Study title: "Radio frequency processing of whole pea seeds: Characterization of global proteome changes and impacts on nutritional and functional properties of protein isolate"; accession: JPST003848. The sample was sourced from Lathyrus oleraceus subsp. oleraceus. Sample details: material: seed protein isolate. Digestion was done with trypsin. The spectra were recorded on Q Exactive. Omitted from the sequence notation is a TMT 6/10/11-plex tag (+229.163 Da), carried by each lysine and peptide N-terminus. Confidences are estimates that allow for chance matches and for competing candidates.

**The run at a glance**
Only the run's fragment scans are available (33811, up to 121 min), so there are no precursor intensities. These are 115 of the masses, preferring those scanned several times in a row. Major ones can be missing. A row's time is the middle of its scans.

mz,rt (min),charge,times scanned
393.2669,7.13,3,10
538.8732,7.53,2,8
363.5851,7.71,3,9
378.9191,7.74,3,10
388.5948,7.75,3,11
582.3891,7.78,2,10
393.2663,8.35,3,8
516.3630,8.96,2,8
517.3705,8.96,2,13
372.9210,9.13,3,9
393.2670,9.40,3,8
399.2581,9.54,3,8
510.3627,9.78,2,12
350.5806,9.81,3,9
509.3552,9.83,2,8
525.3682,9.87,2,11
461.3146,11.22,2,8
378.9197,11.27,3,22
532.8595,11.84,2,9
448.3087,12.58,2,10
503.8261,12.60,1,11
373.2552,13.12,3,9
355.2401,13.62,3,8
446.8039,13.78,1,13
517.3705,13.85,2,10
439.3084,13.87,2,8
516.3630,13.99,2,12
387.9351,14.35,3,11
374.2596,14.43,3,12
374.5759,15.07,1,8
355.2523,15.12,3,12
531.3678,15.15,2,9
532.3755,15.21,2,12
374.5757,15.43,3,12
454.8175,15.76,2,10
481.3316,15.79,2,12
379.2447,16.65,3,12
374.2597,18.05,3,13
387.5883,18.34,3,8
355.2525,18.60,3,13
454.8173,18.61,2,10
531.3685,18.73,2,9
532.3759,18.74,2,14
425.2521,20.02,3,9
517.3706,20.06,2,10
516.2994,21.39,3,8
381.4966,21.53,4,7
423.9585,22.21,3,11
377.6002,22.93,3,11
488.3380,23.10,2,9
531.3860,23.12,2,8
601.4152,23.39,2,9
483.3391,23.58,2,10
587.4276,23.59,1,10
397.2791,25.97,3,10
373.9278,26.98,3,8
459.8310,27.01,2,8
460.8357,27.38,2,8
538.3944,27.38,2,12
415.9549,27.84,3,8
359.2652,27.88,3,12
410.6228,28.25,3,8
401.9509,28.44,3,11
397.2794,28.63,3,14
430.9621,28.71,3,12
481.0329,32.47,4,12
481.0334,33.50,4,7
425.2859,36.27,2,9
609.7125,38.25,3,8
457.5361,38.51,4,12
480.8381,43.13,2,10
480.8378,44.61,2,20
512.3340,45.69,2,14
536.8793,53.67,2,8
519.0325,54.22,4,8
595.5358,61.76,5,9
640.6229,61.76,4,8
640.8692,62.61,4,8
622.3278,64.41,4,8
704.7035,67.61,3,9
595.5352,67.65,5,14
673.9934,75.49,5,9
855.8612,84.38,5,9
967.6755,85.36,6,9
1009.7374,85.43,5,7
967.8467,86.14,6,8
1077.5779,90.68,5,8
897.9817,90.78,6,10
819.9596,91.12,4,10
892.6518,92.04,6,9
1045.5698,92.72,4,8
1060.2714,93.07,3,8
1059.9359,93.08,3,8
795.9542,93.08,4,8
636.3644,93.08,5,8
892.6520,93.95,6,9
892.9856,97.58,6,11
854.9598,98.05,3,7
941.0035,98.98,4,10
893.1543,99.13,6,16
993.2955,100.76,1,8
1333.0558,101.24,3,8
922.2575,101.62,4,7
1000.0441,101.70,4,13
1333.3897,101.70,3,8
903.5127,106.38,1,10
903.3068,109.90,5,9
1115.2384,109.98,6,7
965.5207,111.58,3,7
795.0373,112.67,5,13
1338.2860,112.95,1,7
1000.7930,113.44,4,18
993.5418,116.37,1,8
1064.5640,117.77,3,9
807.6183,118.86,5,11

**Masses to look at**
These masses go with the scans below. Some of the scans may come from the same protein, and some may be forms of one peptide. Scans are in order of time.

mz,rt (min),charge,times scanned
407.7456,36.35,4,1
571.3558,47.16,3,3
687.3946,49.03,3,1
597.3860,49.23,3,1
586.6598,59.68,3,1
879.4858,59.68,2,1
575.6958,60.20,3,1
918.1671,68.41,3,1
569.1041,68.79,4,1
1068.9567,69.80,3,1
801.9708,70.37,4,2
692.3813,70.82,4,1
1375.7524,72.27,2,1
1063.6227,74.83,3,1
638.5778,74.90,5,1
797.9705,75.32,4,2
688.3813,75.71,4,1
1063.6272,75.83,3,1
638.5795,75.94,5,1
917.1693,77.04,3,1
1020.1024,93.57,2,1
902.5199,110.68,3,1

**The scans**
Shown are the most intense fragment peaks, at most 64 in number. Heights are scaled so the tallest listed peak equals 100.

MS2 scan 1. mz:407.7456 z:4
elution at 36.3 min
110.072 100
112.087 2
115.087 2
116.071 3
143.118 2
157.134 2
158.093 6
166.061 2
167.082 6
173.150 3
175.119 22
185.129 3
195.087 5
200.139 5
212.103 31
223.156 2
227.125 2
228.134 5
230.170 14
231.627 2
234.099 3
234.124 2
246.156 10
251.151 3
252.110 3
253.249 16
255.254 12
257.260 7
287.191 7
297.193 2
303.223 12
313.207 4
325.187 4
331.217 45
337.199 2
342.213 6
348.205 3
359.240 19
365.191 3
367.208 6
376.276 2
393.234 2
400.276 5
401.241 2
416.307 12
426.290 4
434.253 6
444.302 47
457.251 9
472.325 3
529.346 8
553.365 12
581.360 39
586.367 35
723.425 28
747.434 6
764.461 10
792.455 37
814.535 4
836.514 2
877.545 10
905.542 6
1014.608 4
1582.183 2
Top hit: TLHPNIHGGILAR, 99%
Source protein: MGS-like domain-containing protein (KIW84_056180, A0A9D5AKZ2)
Ions assigned: 110.072 (immonium H); 112.087 (immonium R-17); 157.134 (internal LA-28); 158.093 (y(1)-17); 175.119 (y(1)); 185.129 (internal LA); 195.087 (internal HG); 200.139 (internal NI-28); 212.103 (internal PN); 223.156 (internal LH-28); 228.134 (internal NI); 230.170 (whole tag); 246.156 (y(2)); 251.151 (internal LH); 252.110 (internal HGG); 303.223 (a(1)); 325.187 (internal PNI); 331.217 (b(1)); 342.213 (y(3)-17); 348.205 (b(7)^3); 359.240 (y(3)); 365.191 (internal NIH); 367.208 (b(8)^3); 416.307 (a(2)); 426.290 (b(2)-18); 444.302 (b(2)); 472.325 (y(4)); 529.346 (y(5)); 553.365 (a(3)); 581.360 (b(3)); 586.367 (y(6)); 723.425 (y(7)); 764.461 (a(5)); 792.455 (b(5)); 836.514 (y(8)); 877.545 (a(6)); 905.542 (b(6))

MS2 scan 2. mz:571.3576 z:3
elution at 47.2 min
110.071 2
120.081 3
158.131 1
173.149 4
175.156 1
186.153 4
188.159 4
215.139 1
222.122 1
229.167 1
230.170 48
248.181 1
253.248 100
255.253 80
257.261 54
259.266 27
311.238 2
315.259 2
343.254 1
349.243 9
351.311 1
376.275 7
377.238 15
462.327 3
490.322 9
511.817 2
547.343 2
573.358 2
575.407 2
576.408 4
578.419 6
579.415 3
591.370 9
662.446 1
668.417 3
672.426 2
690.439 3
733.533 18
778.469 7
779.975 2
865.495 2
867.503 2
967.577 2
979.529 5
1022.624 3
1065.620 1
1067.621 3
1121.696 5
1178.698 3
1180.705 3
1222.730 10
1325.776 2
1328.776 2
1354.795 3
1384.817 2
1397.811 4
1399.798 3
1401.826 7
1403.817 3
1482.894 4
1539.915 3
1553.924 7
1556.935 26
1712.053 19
Top hit: FLTVSSDKK, 99%
Source protein: Actin-interacting protein 1-2 (KIW84_070124, A0A9D4VGM4)
Ions assigned: 120.081 (immonium F); 230.170 (whole tag); 349.243 (a(1)); 376.275 (y(1)); 377.238 (b(1)); 462.327 (a(2)); 490.322 (b(2)); 511.817 (y(5)^2); 573.358 (b(3)-18); 591.370 (b(3)); 662.446 (a(4)); 668.417 (y(8)^2); 672.426 (b(4)-18); 690.439 (b(4)); 733.533 (y(2)); 979.529 (b(7)); 1022.624 (y(5)); 1121.696 (y(6)); 1222.730 (y(7)); 1712.053 (precursor)

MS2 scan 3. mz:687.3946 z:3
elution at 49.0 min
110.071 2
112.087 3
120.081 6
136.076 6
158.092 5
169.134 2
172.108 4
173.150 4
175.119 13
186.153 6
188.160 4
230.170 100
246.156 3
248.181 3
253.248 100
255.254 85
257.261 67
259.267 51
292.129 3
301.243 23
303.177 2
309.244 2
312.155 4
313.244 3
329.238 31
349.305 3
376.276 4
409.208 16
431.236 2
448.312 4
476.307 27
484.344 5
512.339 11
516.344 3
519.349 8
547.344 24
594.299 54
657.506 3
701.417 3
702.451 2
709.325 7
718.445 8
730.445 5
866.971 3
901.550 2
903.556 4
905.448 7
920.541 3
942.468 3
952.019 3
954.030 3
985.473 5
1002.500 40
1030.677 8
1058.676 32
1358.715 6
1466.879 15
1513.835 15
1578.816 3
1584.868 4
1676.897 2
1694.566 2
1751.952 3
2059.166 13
Top hit: VFAPGKPPVDYQGAR, 99%
Source protein: protein disulfide-isomerase (KIW84_020884, A0A9D4Y8K6)
Ions assigned: 112.087 (immonium R-17); 120.081 (immonium F); 136.076 (immonium Y); 158.092 (y(1)-17); 175.119 (y(1)); 230.170 (whole tag); 246.156 (y(2)); 301.243 (a(1)); 303.177 (y(3)); 312.155 (internal PVD); 329.238 (b(1)); 409.208 (internal PPVD); 431.236 (y(4)); 448.312 (a(2)); 476.307 (b(2)); 512.339 (internal PGK); 519.349 (a(3)); 547.344 (b(3)); 594.299 (y(5)); 701.417 (b(5)); 709.325 (y(6)); 905.448 (y(8)); 985.473 (y(9)-17); 1002.500 (y(9)); 1030.677 (a(6)); 1058.676 (b(6)); 1466.879 (b(10)); 1513.835 (y(12)); 1584.868 (y(13))

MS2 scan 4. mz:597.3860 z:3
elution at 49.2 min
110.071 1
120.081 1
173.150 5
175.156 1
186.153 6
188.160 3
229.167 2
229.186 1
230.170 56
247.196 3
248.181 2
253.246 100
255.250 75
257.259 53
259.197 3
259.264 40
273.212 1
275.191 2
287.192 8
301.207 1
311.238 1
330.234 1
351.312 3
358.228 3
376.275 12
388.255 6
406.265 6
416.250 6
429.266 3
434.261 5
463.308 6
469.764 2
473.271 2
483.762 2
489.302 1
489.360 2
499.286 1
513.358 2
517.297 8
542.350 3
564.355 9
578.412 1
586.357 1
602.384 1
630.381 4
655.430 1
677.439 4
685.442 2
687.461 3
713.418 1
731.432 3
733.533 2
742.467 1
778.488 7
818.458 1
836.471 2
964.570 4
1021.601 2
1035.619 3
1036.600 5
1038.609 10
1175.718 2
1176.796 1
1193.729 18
Top hit: QALISLSDKK, 45%; else QALLSLSDKK, 45%
Source protein: MGS-like domain-containing protein (KIW84_056180, A0A9D5AKZ2)
Ions assigned, taking the likeliest candidate: 230.170 (whole tag); 330.234 (a(1)); 358.228 (b(1)); 376.275 (y(1)); 429.266 (b(2)); 542.350 (b(3)); 655.430 (b(4)); 733.533 (y(2)); 742.467 (b(5))

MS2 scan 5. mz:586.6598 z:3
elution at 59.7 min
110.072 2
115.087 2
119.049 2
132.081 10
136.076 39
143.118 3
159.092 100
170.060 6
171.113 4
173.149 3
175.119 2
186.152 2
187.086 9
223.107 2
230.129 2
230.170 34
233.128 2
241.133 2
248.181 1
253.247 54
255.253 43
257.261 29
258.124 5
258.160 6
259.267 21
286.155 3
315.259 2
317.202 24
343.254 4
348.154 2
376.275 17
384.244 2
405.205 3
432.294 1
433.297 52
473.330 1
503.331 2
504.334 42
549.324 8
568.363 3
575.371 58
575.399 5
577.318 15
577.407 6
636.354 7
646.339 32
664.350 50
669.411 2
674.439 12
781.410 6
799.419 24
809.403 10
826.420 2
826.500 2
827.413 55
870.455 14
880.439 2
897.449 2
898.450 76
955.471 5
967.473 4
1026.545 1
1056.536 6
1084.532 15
Top hit: SPYSYAWVAAGK, 99%
Source protein: protein disulfide-isomerase (KIW84_020884, A0A9D4Y8K6)
Ions assigned: 136.076 (immonium Y); 143.118 (internal VA-28); 159.092 (immonium W); 171.113 (internal VA); 230.129 (internal AW-28); 230.170 (whole tag); 258.124 (internal AW); 258.160 (internal WV-28); 286.155 (internal WV); 317.202 (b(1)); 348.154 (internal PYS); 376.275 (y(1)); 433.297 (y(2)); 504.334 (y(3)); 549.324 (a(3)); 575.371 (y(4)); 577.318 (b(3)); 636.354 (a(4)); 646.339 (b(4)-18); 664.350 (b(4)); 674.439 (y(5)); 799.419 (a(5)); 809.403 (b(5)-18); 827.413 (b(5)); 870.455 (a(6)); 880.439 (b(6)-18); 898.450 (b(6)); 1056.536 (a(7)); 1084.532 (b(7))

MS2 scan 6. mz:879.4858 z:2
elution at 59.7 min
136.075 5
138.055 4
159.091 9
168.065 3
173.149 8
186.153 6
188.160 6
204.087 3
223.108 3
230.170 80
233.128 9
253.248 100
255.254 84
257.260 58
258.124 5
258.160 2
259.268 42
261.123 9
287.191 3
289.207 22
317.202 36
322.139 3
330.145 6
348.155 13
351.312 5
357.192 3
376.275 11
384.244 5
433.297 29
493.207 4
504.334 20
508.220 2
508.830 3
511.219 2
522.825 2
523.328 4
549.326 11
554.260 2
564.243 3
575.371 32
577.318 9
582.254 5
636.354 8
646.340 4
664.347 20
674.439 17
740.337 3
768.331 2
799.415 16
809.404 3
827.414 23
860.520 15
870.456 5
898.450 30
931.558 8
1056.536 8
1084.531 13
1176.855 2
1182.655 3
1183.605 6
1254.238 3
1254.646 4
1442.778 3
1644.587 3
The same neutral mass as scan 5, in a different charge state and at about the same time. The peaks in common include scan 5's b(5), b(6), b(7), y(1), y(2), y(3), y(4) and y(5).
Top hit: SPYSYAWVAAGK, 99%
Source protein: protein disulfide-isomerase (KIW84_020884, A0A9D4Y8K6)
Ions assigned: 136.075 (immonium Y); 159.091 (immonium W); 230.170 (whole tag); 289.207 (a(1)); 317.202 (b(1)); 322.139 (internal SYA); 330.145 (internal PYS-18); 348.155 (internal PYS); 357.192 (internal AWV); 376.275 (y(1)); 433.297 (y(2)); 504.334 (y(3)); 508.220 (internal SYAW); 511.219 (internal PYSY); 549.326 (a(3)); 575.371 (y(4)); 577.318 (b(3)); 582.254 (internal PYSYA); 636.354 (a(4)); 646.340 (b(4)-18); 664.347 (b(4)); 674.439 (y(5)); 768.331 (internal PYSYAW); 799.415 (a(5)); 809.404 (b(5)-18); 827.414 (b(5)); 860.520 (y(6)); 870.456 (a(6)); 898.450 (b(6)); 931.558 (y(7)); 1056.536 (a(7)); 1084.531 (b(7)); 1183.605 (b(8)); 1254.646 (b(9))

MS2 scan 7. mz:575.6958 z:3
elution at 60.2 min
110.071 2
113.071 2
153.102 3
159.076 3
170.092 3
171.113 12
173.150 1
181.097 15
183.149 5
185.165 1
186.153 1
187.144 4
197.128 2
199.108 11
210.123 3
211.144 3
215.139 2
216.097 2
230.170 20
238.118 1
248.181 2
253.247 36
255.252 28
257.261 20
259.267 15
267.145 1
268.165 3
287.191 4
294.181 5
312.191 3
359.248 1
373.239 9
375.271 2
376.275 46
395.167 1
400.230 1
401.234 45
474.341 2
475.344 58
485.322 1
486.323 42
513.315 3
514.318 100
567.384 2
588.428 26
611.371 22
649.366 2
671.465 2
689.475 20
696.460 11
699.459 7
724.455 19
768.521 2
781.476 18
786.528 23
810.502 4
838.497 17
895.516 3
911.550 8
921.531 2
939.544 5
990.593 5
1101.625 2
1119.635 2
Top hit: GNLPLGGTPTIVK, 99%
Source protein: protein disulfide-isomerase (KIW84_020884, A0A9D4Y8K6)
Ions assigned: 159.076 (internal GT); 171.113 (internal LG); 181.097 (internal TP-18); 183.149 (internal LP-28); 187.144 (internal TI-28); 197.128 (internal TI-18); 199.108 (internal TP); 211.144 (internal LP); 215.139 (internal TI); 216.097 (internal GGT); 230.170 (whole tag); 268.165 (internal PLG); 287.191 (b(1)); 294.181 (internal PTI-18); 312.191 (internal PTI); 359.248 (y(1)-17); 373.239 (a(2)); 376.275 (y(1)); 401.234 (b(2)); 475.344 (y(2)); 486.323 (a(3)); 514.318 (b(3)); 588.428 (y(3)); 611.371 (b(4)); 671.465 (y(4)-18); 689.475 (y(4)); 696.460 (a(5)); 724.455 (b(5)); 768.521 (y(5)-18); 781.476 (b(6)); 786.528 (y(5)); 810.502 (a(7)); 838.497 (b(7)); 911.550 (a(8)); 921.531 (b(8)-18); 939.544 (b(8)); 1119.635 (b(10)-18)

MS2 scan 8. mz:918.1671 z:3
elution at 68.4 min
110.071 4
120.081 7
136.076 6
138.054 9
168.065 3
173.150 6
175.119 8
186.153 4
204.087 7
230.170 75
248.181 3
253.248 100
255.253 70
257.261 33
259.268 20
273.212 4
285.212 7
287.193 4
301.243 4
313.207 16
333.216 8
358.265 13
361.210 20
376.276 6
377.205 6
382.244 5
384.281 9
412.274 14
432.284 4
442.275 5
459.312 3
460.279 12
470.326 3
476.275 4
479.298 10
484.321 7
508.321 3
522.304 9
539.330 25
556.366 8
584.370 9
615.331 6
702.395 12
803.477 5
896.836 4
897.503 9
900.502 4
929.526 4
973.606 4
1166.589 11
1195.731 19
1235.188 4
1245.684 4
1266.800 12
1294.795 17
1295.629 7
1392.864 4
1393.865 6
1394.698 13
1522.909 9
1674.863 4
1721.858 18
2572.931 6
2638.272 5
Top hit: M[+15.9949]VPTKPMVVETFSEYPPLGR, 80%; else MVPTKPM[+15.9949]VVETFSEYPPLGR, 20%
Source protein: a variant or close relative of Elongation factor 1-alpha (KIW84_012118, A0A9D5BGT4)
Ions assigned, taking the likeliest candidate: 120.081 (immonium F); 136.076 (immonium Y); 175.119 (y(1)); 230.170 (whole tag); 377.205 (b(1)); 412.274 (b(2)-64); 442.275 (y(4)); 476.275 (b(2)); 522.304 (y(5)-17); 539.330 (y(5)); 702.395 (y(6)); 896.836 (precursor-64^3); 1166.589 (y(10)); 1195.731 (b(7)-64); 1294.795 (b(8)-64); 1295.629 (y(11)); 1393.865 (b(9)-64); 1394.698 (y(12)); 1522.909 (b(10)-64); 1721.858 (y(15))

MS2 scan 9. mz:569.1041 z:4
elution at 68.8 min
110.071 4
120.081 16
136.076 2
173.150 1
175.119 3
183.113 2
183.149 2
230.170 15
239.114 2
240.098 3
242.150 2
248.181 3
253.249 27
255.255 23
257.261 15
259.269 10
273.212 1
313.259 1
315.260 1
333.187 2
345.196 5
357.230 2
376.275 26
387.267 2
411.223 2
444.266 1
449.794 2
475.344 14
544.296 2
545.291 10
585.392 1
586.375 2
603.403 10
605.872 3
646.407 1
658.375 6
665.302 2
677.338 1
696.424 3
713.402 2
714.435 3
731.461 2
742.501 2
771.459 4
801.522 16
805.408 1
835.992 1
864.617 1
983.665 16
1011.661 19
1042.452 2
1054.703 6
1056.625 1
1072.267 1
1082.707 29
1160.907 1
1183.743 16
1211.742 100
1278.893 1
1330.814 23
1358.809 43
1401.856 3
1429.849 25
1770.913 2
Top hit: DVKPIAEFALQQVK, 99%
Source protein: protein disulfide-isomerase (KIW84_020884, A0A9D4Y8K6)
Ions assigned: 120.081 (immonium F); 230.170 (whole tag); 242.150 (internal LQ); 345.196 (b(1)); 376.275 (y(1)); 411.223 (internal PIAE); 444.266 (b(2)); 449.794 (b(4)^2); 475.344 (y(2)); 585.392 (y(3)-18); 586.375 (y(3)-17); 603.403 (y(3)); 714.435 (y(4)-17); 731.461 (y(4)); 801.522 (b(3)); 835.992 (b(11)^2); 983.665 (a(5)); 1011.661 (b(5)); 1054.703 (a(6)); 1082.707 (b(6)); 1183.743 (a(7)); 1211.742 (b(7)); 1330.814 (a(8)); 1358.809 (b(8)); 1401.856 (a(9)); 1429.849 (b(9))

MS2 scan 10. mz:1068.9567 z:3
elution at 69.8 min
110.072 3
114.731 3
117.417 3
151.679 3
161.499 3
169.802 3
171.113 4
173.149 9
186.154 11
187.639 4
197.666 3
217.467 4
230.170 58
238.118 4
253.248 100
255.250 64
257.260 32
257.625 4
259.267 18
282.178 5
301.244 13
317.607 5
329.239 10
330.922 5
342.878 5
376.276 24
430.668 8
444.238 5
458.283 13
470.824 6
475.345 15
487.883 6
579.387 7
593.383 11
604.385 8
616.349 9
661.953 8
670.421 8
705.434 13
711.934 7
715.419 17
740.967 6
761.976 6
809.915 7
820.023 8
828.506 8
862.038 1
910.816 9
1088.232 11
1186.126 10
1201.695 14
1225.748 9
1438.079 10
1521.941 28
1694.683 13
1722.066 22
Top hit: VETGVIKPGM[+15.9949]VVTFAPTGLQTEVK, 99%
Source protein: a variant or close relative of Elongation factor 1-alpha (KIW84_012118, A0A9D5BGT4)
Ions assigned: 230.170 (whole tag); 301.244 (a(1)); 329.239 (b(1)); 376.276 (y(1)); 458.283 (b(2)); 475.345 (y(2)); 593.383 (b(7)^2); 604.385 (y(3)); 616.349 (b(4)); 670.421 (b(9)^2); 705.434 (y(4)); 715.419 (b(5)); 828.506 (b(6)); 1201.695 (y(9)); 1521.941 (b(11)-64); 1722.066 (b(13)-64)

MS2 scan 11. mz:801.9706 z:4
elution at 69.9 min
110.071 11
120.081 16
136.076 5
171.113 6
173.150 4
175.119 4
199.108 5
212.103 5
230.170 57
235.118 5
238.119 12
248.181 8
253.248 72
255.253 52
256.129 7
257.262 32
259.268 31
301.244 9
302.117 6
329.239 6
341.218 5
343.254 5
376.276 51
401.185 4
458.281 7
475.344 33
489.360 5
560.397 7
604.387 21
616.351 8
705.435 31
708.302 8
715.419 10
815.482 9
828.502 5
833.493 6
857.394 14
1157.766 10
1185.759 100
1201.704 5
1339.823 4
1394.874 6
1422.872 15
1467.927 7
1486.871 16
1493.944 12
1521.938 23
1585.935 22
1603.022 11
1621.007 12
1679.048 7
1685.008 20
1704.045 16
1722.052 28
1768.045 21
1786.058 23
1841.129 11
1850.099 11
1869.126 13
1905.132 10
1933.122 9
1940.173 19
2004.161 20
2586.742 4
Same neutral mass as scan 10, at another charge and at about the same time. The peaks in common include that scan's b(4), b(5), b(6), y(1), y(2), y(3), y(4) and y(9).
Top hit: VETGVIKPGM[+15.9949]VVTFAPTGLQTEVK, 95%
Source protein: a variant or close relative of Elongation factor 1-alpha (KIW84_012118, A0A9D5BGT4)
Ions assigned: 120.081 (immonium F); 171.113 (internal GL); 199.108 (internal PT); 230.170 (whole tag); 238.119 (internal PTG-18); 256.129 (internal PTG); 301.244 (a(1)); 302.117 (internal PGM[+15.9949]); 329.239 (b(1)); 376.276 (y(1)); 401.185 (internal PGM[+15.9949]V); 458.281 (b(2)); 475.344 (y(2)); 604.387 (y(3)); 616.351 (b(4)); 705.435 (y(4)); 715.419 (b(5)); 815.482 (y(5)-18); 828.502 (b(6)); 833.493 (y(5)); 1157.766 (a(7)); 1185.759 (b(7)); 1201.704 (y(9)); 1339.823 (b(9)); 1422.872 (b(10)-64); 1486.871 (b(10)); 1521.938 (b(11)-64); 1585.935 (b(11)); 1621.007 (b(12)-64); 1685.008 (b(12)); 1722.052 (b(13)-64); 1768.045 (b(13)-18); 1786.058 (b(13)); 1869.126 (b(14)-64); 1905.132 (a(14)); 1933.122 (b(14)); 1940.173 (b(15)-64); 2004.161 (b(15))

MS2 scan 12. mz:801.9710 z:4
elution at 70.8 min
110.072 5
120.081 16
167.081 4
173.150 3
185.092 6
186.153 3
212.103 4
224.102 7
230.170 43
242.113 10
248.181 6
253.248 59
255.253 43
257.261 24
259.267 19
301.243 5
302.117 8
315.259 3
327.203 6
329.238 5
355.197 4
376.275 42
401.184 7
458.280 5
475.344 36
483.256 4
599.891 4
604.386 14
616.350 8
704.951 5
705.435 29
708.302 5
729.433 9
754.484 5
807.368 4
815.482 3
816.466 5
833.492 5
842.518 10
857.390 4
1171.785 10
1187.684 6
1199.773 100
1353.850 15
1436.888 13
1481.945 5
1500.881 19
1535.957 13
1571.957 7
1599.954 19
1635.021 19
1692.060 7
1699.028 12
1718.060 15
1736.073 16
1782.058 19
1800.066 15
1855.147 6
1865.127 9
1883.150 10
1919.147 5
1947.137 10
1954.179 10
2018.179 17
Top hit: VETGIIKPGM[+15.9949]VVTFAPSGLQTEVK, 99%
Source protein: a variant or close relative of Elongation factor 1-alpha (KIW84_012118, A0A9D5BGT4)
Ions assigned: 120.081 (immonium F); 167.081 (internal PS-18); 185.092 (internal PS); 224.102 (internal PSG-18); 230.170 (whole tag); 242.113 (internal PSG); 301.243 (a(1)); 302.117 (internal PGM[+15.9949]); 329.238 (b(1)); 355.197 (internal PSGL); 376.275 (y(1)); 401.184 (internal PGM[+15.9949]V); 458.280 (b(2)); 475.344 (y(2)); 483.256 (internal PSGLQ); 604.386 (y(3)); 616.350 (b(4)); 705.435 (y(4)); 729.433 (b(5)); 815.482 (y(5)-18); 816.466 (y(5)-17); 833.492 (y(5)); 842.518 (b(6)); 1171.785 (a(7)); 1187.684 (y(9)); 1199.773 (b(7)); 1353.850 (b(9)); 1436.888 (b(10)-64); 1500.881 (b(10)); 1535.957 (b(11)-64); 1571.957 (a(11)); 1599.954 (b(11)); 1635.021 (b(12)-64); 1699.028 (b(12)); 1736.073 (b(13)-64); 1782.058 (b(13)-18); 1800.066 (b(13)); 1883.150 (b(14)-64); 1919.147 (a(14)); 1947.137 (b(14)); 1954.179 (b(15)-64); 2018.179 (b(15))

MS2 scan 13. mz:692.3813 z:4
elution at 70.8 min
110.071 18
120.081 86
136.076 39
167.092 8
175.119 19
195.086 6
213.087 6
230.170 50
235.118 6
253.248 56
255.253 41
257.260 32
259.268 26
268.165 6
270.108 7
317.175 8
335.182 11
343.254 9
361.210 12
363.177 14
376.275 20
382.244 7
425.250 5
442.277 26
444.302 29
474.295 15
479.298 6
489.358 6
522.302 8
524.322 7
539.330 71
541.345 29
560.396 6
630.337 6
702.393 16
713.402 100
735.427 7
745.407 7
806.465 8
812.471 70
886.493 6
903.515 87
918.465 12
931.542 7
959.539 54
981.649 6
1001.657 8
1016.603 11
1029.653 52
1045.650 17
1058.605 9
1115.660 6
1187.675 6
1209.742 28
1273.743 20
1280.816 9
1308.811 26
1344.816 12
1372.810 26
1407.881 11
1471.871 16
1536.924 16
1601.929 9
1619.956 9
Top hit: MIPTKPM[+15.9949]VVETFSEYPPLGR, 99%
Source protein: a variant or close relative of Elongation factor 1-alpha (KIW84_012118, A0A9D5BGT4)
Ions assigned: 120.081 (immonium F); 136.076 (immonium Y); 175.119 (y(1)); 230.170 (whole tag); 268.165 (internal PLG); 361.210 (b(1)); 425.250 (y(4)-17); 442.277 (y(4)); 474.295 (b(2)); 522.302 (y(5)-17); 539.330 (y(5)); 702.393 (y(6)); 918.465 (y(8)); 959.539 (b(13)-18^2); 1001.657 (a(5)); 1029.653 (b(5)); 1209.742 (b(7)-64); 1273.743 (b(7)); 1308.811 (b(8)-64); 1344.816 (a(8)); 1372.810 (b(8)); 1407.881 (b(9)-64); 1471.871 (b(9)); 1536.924 (b(10)-64)

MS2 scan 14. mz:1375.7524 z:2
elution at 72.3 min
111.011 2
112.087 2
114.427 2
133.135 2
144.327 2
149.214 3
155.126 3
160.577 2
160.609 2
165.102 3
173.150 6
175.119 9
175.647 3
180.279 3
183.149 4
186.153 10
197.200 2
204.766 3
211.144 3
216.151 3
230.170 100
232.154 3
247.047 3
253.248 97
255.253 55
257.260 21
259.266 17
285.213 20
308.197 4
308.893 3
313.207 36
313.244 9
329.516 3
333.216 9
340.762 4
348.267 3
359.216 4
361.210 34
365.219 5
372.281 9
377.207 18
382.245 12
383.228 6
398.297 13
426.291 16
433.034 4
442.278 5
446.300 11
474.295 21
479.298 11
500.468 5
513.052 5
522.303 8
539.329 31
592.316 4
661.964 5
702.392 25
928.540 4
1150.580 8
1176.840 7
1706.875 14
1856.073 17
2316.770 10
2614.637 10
Top hit: not identified

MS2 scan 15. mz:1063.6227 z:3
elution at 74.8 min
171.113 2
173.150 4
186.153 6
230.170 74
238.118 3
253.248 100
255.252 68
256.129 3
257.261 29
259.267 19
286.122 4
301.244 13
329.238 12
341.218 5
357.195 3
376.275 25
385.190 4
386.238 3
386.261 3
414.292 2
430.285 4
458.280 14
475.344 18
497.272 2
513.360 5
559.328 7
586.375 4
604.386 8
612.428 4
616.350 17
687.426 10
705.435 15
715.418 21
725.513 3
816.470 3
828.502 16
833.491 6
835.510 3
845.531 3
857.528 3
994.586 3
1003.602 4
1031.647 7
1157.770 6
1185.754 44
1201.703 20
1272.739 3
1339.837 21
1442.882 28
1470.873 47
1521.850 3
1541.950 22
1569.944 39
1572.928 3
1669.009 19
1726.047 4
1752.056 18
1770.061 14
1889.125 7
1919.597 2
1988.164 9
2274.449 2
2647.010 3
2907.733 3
Compared with scan 10, this peptide measures about 16.00 Da lighter. Shared peaks include that scan's b(4), b(5), b(6), y(1), y(2), y(3), y(4) and y(9).
Top hit: VETGVIKPGMVVTFAPTGLQTEVK, 99%
Source protein: a variant or close relative of Elongation factor 1-alpha (KIW84_012118, A0A9D5BGT4)
Ions assigned: 171.113 (internal GL); 230.170 (whole tag); 238.118 (internal PTG-18); 256.129 (internal PTG); 286.122 (internal PGM); 301.244 (a(1)); 329.238 (b(1)); 376.275 (y(1)); 385.190 (internal PGMV); 430.285 (a(2)); 458.280 (b(2)); 475.344 (y(2)); 497.272 (internal PTGLQ); 559.328 (b(3)); 586.375 (y(3)-18); 604.386 (y(3)); 616.350 (b(4)); 687.426 (y(4)-18); 705.435 (y(4)); 715.418 (b(5)); 816.470 (y(5)-17); 828.502 (b(6)); 833.491 (y(5)); 994.586 (b(15)^2); 1003.602 (y(7)); 1157.770 (a(7)); 1185.754 (b(7)); 1201.703 (y(9)); 1272.739 (y(10)); 1339.837 (b(9)); 1442.882 (a(10)); 1470.873 (b(10)); 1541.950 (a(11)); 1569.944 (b(11)); 1669.009 (b(12)); 1752.056 (b(13)-18); 1770.061 (b(13)); 1988.164 (b(15))

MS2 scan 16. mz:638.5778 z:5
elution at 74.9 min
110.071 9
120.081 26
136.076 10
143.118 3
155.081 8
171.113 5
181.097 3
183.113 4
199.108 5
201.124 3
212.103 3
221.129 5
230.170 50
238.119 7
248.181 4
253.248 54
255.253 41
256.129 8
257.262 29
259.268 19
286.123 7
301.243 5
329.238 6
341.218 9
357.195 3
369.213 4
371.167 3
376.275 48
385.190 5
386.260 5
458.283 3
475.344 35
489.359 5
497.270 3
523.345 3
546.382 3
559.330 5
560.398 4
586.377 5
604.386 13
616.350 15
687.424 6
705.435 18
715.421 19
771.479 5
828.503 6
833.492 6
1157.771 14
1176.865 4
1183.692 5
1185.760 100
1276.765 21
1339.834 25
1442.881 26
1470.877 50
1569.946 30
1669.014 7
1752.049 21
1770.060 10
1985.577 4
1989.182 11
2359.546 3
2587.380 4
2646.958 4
Same neutral mass as scan 15, in a different charge state and at about the same time. Shared peaks include scan 15's b(11), b(12), b(13), y(1), y(2), y(3), y(4) and y(5).
Top hit: VETGVIKPGMVVTFAPTGLQTEVK, 99%
Source protein: a variant or close relative of Elongation factor 1-alpha (KIW84_012118, A0A9D5BGT4)
Ions assigned: 120.081 (immonium F); 143.118 (internal GL-28); 155.081 (internal PG); 171.113 (internal GL); 181.097 (internal PT-18); 183.113 (internal VT-18); 199.108 (internal PT); 201.124 (internal VT); 230.170 (whole tag); 238.119 (internal PTG-18); 256.129 (internal PTG); 286.123 (internal PGM); 301.243 (a(1)); 329.238 (b(1)); 369.213 (internal PTGL); 376.275 (y(1)); 385.190 (internal PGMV); 458.283 (b(2)); 475.344 (y(2)); 497.270 (internal PTGLQ); 559.330 (b(3)); 586.377 (y(3)-18); 604.386 (y(3)); 616.350 (b(4)); 687.424 (y(4)-18); 705.435 (y(4)); 715.421 (b(5)); 828.503 (b(6)); 833.492 (y(5)); 1157.771 (a(7)); 1183.692 (y(9)-18); 1185.760 (b(7)); 1339.834 (b(9)); 1442.881 (a(10)); 1470.877 (b(10)); 1569.946 (b(11)); 1669.014 (b(12)); 1752.049 (b(13)-18); 1770.060 (b(13))

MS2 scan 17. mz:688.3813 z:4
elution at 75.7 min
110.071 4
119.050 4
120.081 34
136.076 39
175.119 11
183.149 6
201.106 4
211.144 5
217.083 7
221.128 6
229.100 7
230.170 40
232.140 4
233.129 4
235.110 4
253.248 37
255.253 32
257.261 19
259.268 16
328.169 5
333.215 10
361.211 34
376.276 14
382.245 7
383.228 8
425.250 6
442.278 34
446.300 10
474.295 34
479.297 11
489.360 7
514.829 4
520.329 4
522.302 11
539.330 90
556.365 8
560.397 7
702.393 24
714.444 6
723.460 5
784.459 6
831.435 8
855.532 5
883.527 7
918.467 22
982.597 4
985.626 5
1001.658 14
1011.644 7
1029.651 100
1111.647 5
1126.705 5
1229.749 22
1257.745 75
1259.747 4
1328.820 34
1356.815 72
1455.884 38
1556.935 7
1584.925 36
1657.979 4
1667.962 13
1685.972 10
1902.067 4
Against scan 13, this peptide measures about 16.00 Da lighter. The peaks in common include that scan's b(1), b(2), b(5), y(1), y(4), y(5), y(6) and y(8). Shifted by that mass: scan 13's b(7) to 1257.745, b(8) to 1356.815, b(9) to 1455.884.
Top hit: MIPTKPMVVETFSEYPPLGR, 99%
Source protein: a variant or close relative of Elongation factor 1-alpha (KIW84_012118, A0A9D5BGT4)
Ions assigned: 120.081 (immonium F); 136.076 (immonium Y); 175.119 (y(1)); 183.149 (internal IP-28); 201.106 (internal PM-28); 211.144 (internal IP); 217.083 (internal SE); 229.100 (internal PM); 230.170 (whole tag); 232.140 (y(2)); 328.169 (internal PMV); 333.215 (a(1)); 361.211 (b(1)); 425.250 (y(4)-17); 442.278 (y(4)); 446.300 (a(2)); 474.295 (b(2)); 522.302 (y(5)-17); 539.330 (y(5)); 556.365 (internal PTK); 702.393 (y(6)); 784.459 (b(10)-17^2); 831.435 (y(7)); 883.527 (internal PTKPMV); 918.467 (y(8)); 1001.658 (a(5)); 1011.644 (b(5)-18); 1029.651 (b(5)); 1126.705 (b(6)); 1229.749 (a(7)); 1257.745 (b(7)); 1328.820 (a(8)); 1356.815 (b(8)); 1455.884 (b(9)); 1556.935 (a(10)); 1584.925 (b(10)); 1657.979 (a(11)); 1667.962 (b(11)-18); 1685.972 (b(11)); 1902.067 (b(13)-18)

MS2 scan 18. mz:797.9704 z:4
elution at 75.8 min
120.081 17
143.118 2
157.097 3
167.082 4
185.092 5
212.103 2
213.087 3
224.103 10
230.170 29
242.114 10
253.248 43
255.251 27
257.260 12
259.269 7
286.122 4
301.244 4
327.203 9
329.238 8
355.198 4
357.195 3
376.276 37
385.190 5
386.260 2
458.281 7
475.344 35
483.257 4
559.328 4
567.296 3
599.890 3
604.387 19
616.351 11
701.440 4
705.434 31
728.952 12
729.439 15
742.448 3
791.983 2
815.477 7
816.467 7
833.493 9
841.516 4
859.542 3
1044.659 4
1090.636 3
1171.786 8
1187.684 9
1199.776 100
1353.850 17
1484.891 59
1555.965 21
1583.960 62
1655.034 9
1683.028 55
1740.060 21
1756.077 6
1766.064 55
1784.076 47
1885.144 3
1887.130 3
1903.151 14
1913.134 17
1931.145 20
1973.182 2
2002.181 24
Compared with scan 12, the neutral mass is about 16.00 Da lighter. The peaks in common include scan 12's b(7), b(9), y(1), y(2), y(3), y(4), y(5) and y(9). Shifted by that mass: scan 12's b(10) to 1484.891, b(11) to 1583.960, b(12) to 1683.028, b(13) to 1784.076, b(14) to 1931.145.
Top hit: VETGIIKPGMVVTFAPSGLQTEVK, 99%
Source protein: a variant or close relative of Elongation factor 1-alpha (KIW84_012118, A0A9D5BGT4)
Ions assigned: 120.081 (immonium F); 157.097 (internal PS-28); 167.082 (internal PS-18); 185.092 (internal PS); 224.103 (internal PSG-18); 230.170 (whole tag); 242.114 (internal PSG); 286.122 (internal PGM); 301.244 (a(1)); 329.238 (b(1)); 355.198 (internal PSGL); 376.276 (y(1)); 385.190 (internal PGMV); 458.281 (b(2)); 475.344 (y(2)); 483.257 (internal PSGLQ); 559.328 (b(3)); 604.387 (y(3)); 616.351 (b(4)); 701.440 (a(5)); 705.434 (y(4)); 729.439 (b(5)); 815.477 (y(5)-18); 816.467 (y(5)-17); 833.493 (y(5)); 1090.636 (y(8)); 1171.786 (a(7)); 1187.684 (y(9)); 1199.776 (b(7)); 1353.850 (b(9)); 1484.891 (b(10)); 1555.965 (a(11)); 1583.960 (b(11)); 1655.034 (a(12)); 1683.028 (b(12)); 1756.077 (a(13)); 1766.064 (b(13)-18); 1784.076 (b(13)); 1903.151 (a(14)); 1913.134 (b(14)-18); 1931.145 (b(14)); 2002.181 (b(15))

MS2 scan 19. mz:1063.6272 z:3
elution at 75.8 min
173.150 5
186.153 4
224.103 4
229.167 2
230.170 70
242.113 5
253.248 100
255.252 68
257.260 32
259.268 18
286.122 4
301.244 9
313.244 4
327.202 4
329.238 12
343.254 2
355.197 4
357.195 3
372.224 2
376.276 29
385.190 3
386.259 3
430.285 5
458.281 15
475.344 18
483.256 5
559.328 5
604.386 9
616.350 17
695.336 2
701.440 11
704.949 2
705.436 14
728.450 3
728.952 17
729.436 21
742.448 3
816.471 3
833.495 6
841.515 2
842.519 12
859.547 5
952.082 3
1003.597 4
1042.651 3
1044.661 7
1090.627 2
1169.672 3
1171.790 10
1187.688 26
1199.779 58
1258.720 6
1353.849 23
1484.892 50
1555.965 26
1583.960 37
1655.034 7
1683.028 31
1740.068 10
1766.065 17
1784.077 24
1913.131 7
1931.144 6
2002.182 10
Same neutral mass as scan 18, in a different charge state and at about the same time. The peaks in common include scan 18's b(15), y(1), y(2), y(3), y(4), y(5), y(8) and y(9).
Top hit: VETGIIKPGMVVTFAPSGLQTEVK, 99%
Source protein: a variant or close relative of Elongation factor 1-alpha (KIW84_012118, A0A9D5BGT4)
Ions assigned: 224.103 (internal PSG-18); 230.170 (whole tag); 242.113 (internal PSG); 286.122 (internal PGM); 301.244 (a(1)); 329.238 (b(1)); 355.197 (internal PSGL); 376.276 (y(1)); 385.190 (internal PGMV); 430.285 (a(2)); 458.281 (b(2)); 475.344 (y(2)); 483.256 (internal PSGLQ); 559.328 (b(3)); 604.386 (y(3)); 616.350 (b(4)); 701.440 (a(5)); 705.436 (y(4)); 729.436 (b(5)); 816.471 (y(5)-17); 833.495 (y(5)); 842.519 (b(6)); 1003.597 (y(7)); 1090.627 (y(8)); 1169.672 (y(9)-18); 1171.790 (a(7)); 1187.688 (y(9)); 1199.779 (b(7)); 1258.720 (y(10)); 1353.849 (b(9)); 1484.892 (b(10)); 1555.965 (a(11)); 1583.960 (b(11)); 1655.034 (a(12)); 1683.028 (b(12)); 1766.065 (b(13)-18); 1784.077 (b(13)); 1913.131 (b(14)-18); 1931.144 (b(14)); 2002.182 (b(15))

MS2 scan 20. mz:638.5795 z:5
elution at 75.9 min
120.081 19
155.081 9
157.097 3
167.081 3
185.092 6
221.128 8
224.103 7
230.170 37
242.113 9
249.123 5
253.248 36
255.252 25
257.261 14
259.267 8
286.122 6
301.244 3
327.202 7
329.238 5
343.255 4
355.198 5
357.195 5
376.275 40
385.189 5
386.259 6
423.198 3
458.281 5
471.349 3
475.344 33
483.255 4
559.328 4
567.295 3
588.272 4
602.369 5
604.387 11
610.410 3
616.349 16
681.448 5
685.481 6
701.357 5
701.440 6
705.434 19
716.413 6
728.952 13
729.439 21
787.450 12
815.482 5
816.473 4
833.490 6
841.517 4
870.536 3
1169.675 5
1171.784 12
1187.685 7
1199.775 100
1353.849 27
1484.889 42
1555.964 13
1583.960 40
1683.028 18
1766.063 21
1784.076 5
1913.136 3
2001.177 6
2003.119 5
Same neutral mass as scan 19, in a different charge state and at about the same time. The peaks in common include that scan's b(12), b(13), y(1), y(2), y(3), y(4), y(5) and y(9).
Top hit: VETGIIKPGMVVTFAPSGLQTEVK, 99%
Source protein: a variant or close relative of Elongation factor 1-alpha (KIW84_012118, A0A9D5BGT4)
Ions assigned: 120.081 (immonium F); 155.081 (internal PG); 157.097 (internal PS-28); 167.081 (internal PS-18); 185.092 (internal PS); 221.128 (internal TF-28); 224.103 (internal PSG-18); 230.170 (whole tag); 242.113 (internal PSG); 249.123 (internal TF); 286.122 (internal PGM); 301.244 (a(1)); 329.238 (b(1)); 355.198 (internal PSGL); 376.275 (y(1)); 385.189 (internal PGMV); 458.281 (b(2)); 471.349 (internal IK); 475.344 (y(2)); 483.255 (internal PSGLQ); 559.328 (b(3)); 604.387 (y(3)); 616.349 (b(4)); 701.440 (a(5)); 705.434 (y(4)); 729.439 (b(5)); 815.482 (y(5)-18); 816.473 (y(5)-17); 833.490 (y(5)); 1169.675 (y(9)-18); 1171.784 (a(7)); 1187.685 (y(9)); 1199.775 (b(7)); 1353.849 (b(9)); 1484.889 (b(10)); 1555.964 (a(11)); 1583.960 (b(11)); 1683.028 (b(12)); 1766.063 (b(13)-18); 1784.076 (b(13)); 1913.136 (b(14)-18)

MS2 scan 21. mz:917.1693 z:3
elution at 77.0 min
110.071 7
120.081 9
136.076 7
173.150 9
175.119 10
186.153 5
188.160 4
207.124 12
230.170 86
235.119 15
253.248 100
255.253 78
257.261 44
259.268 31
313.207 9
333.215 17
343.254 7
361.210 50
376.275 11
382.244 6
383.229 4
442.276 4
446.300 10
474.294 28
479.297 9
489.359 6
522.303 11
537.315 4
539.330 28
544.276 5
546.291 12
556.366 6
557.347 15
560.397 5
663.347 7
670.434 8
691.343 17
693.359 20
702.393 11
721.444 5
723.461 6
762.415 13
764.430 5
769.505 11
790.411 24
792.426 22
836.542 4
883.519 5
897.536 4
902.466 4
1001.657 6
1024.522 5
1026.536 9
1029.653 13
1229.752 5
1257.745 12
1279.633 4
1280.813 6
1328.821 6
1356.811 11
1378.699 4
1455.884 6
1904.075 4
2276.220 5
Top hit: MIPTKPMVVETFSQYPPLGR, 90%
Source protein: a variant or close relative of Elongation factor 1-alpha (KIW84_012118, A0A9D5BGT4)
Ions assigned: 120.081 (immonium F); 136.076 (immonium Y); 175.119 (y(1)); 230.170 (whole tag); 333.215 (a(1)); 361.210 (b(1)); 442.276 (y(4)); 446.300 (a(2)); 474.294 (b(2)); 522.303 (y(5)-17); 539.330 (y(5)); 556.366 (internal PTK); 702.393 (y(6)); 1001.657 (a(5)); 1029.653 (b(5)); 1229.752 (a(7)); 1257.745 (b(7)); 1328.821 (a(8)); 1356.811 (b(8)); 1455.884 (b(9)); 2276.220 (y(18))

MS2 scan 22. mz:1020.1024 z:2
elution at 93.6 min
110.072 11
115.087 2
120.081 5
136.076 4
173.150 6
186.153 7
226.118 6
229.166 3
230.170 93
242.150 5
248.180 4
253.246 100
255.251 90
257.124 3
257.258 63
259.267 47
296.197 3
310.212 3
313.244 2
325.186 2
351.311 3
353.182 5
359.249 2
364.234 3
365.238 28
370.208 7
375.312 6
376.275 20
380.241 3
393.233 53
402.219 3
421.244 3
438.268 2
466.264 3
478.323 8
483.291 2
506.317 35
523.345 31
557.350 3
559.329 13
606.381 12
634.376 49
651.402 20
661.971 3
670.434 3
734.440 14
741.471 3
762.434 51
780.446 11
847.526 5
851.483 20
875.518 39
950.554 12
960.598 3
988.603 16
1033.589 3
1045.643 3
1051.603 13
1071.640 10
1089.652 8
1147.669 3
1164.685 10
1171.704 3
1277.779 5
Top hit: YLQQLLTVAEQFK, 99%
Source protein: protein disulfide-isomerase (KIW84_020884, A0A9D4Y8K6)
Ions assigned: 120.081 (immonium F); 136.076 (immonium Y); 230.170 (whole tag); 242.150 (internal LQ); 257.124 (internal QQ); 359.249 (y(1)-17); 365.238 (a(1)); 370.208 (internal LQQ); 376.275 (y(1)); 393.233 (b(1)); 478.323 (a(2)); 483.291 (internal LQQL); 506.317 (b(2)); 523.345 (y(2)); 606.381 (a(3)); 634.376 (b(3)); 651.402 (y(3)); 734.440 (a(4)); 762.434 (b(4)); 780.446 (y(4)); 847.526 (a(5)); 851.483 (y(5)); 875.518 (b(5)); 950.554 (y(6)); 988.603 (b(6)); 1033.589 (y(7)-18); 1051.603 (y(7)); 1071.640 (b(7)-18); 1089.652 (b(7)); 1164.685 (y(8))

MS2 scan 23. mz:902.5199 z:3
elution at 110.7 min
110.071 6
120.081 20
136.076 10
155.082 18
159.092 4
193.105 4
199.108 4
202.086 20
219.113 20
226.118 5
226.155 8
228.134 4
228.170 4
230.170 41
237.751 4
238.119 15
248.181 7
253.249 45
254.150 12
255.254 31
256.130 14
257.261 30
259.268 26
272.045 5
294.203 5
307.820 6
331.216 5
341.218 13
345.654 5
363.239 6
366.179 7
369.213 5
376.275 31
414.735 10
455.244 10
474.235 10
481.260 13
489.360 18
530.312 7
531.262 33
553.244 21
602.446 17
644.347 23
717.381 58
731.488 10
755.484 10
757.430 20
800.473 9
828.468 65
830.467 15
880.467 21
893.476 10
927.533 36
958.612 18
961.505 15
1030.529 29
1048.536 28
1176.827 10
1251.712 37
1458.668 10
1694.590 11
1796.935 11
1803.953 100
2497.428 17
Top hit: LMGADLMSIPGVYGIVQELIK, 90%
Source protein: Synaptotagmin-2 (KIW84_073919, A0A9D4VSB3)
Ions assigned: 136.076 (immonium Y); 230.170 (whole tag); 254.150 (internal PGV); 341.218 (internal IVQ); 376.275 (y(1)); 474.235 (internal PGVYG); 489.360 (y(2)); 602.446 (y(3)); 717.381 (b(5)); 731.488 (y(4)); 830.467 (b(6)); 958.612 (y(6)); 961.505 (b(7)); 1030.529 (b(8)-18); 1048.536 (b(8))

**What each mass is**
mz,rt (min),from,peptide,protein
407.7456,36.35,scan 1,TLHPNIHGGILAR,MGS-like domain-containing protein (A0A9D5AKZ2)
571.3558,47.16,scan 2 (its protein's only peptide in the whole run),FLTVSSDKK,Actin-interacting protein 1-2 (A0A9D4VGM4) (rests on one peptide)
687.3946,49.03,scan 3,VFAPGKPPVDYQGAR,protein disulfide-isomerase (A0A9D4Y8K6)
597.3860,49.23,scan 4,QALISLSDKK (I or L uncertain),MGS-like domain-containing protein (A0A9D5AKZ2)
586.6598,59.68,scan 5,SPYSYAWVAAGK,protein disulfide-isomerase (A0A9D4Y8K6)
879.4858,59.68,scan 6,SPYSYAWVAAGK,protein disulfide-isomerase (A0A9D4Y8K6)
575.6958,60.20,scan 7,GNLPLGGTPTIVK,protein disulfide-isomerase (A0A9D4Y8K6)
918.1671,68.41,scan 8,M[+15.9949]VPTKPMVVETFSEYPPLGR (site uncertain),a variant or close relative of Elongation factor 1-alpha (A0A9D5BGT4)
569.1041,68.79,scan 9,DVKPIAEFALQQVK,protein disulfide-isomerase (A0A9D4Y8K6)
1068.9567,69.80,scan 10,VETGVIKPGM[+15.9949]VVTFAPTGLQTEVK,a variant or close relative of Elongation factor 1-alpha (A0A9D5BGT4)
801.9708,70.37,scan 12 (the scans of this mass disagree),VETGIIKPGM[+15.9949]VVTFAPSGLQTEVK,a variant or close relative of Elongation factor 1-alpha (A0A9D5BGT4)
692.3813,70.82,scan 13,MIPTKPM[+15.9949]VVETFSEYPPLGR,a variant or close relative of Elongation factor 1-alpha (A0A9D5BGT4)
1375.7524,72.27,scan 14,unassigned,-
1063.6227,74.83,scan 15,VETGVIKPGMVVTFAPTGLQTEVK,a variant or close relative of Elongation factor 1-alpha (A0A9D5BGT4)
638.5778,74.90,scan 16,VETGVIKPGMVVTFAPTGLQTEVK,a variant or close relative of Elongation factor 1-alpha (A0A9D5BGT4)
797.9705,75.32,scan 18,VETGIIKPGMVVTFAPSGLQTEVK,a variant or close relative of Elongation factor 1-alpha (A0A9D5BGT4)
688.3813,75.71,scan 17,MIPTKPMVVETFSEYPPLGR,a variant or close relative of Elongation factor 1-alpha (A0A9D5BGT4)
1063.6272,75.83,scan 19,VETGIIKPGMVVTFAPSGLQTEVK,a variant or close relative of Elongation factor 1-alpha (A0A9D5BGT4)
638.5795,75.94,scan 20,VETGIIKPGMVVTFAPSGLQTEVK,a variant or close relative of Elongation factor 1-alpha (A0A9D5BGT4)
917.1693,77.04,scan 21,MIPTKPMVVETFSQYPPLGR,a variant or close relative of Elongation factor 1-alpha (A0A9D5BGT4)
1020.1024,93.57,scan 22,YLQQLLTVAEQFK,protein disulfide-isomerase (A0A9D4Y8K6)
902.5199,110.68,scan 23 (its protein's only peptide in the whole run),LMGADLMSIPGVYGIVQELIK,Synaptotagmin-2 (A0A9D4VSB3) (rests on one peptide)

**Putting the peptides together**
- Scans 1 and 4: 2 peptides of MGS-like domain-containing protein (KIW84_056180, A0A9D5AKZ2). These scans cover residues 81-90 and 142-154 of its 602 residues.
- Scans 3, 5, 6, 7, 9 and 22: 5 peptides of protein disulfide-isomerase (KIW84_020884, A0A9D4Y8K6). These scans cover residues 107-135, 312-324, 326-337 and 390-402 of its 435 residues.
- Scans 8, 10, 11, 12, 13, 15, 16, 17, 18, 19, 20 and 21: 5 peptides of Elongation factor 1-alpha (KIW84_012118, A0A9D5BGT4) or of its close relatives.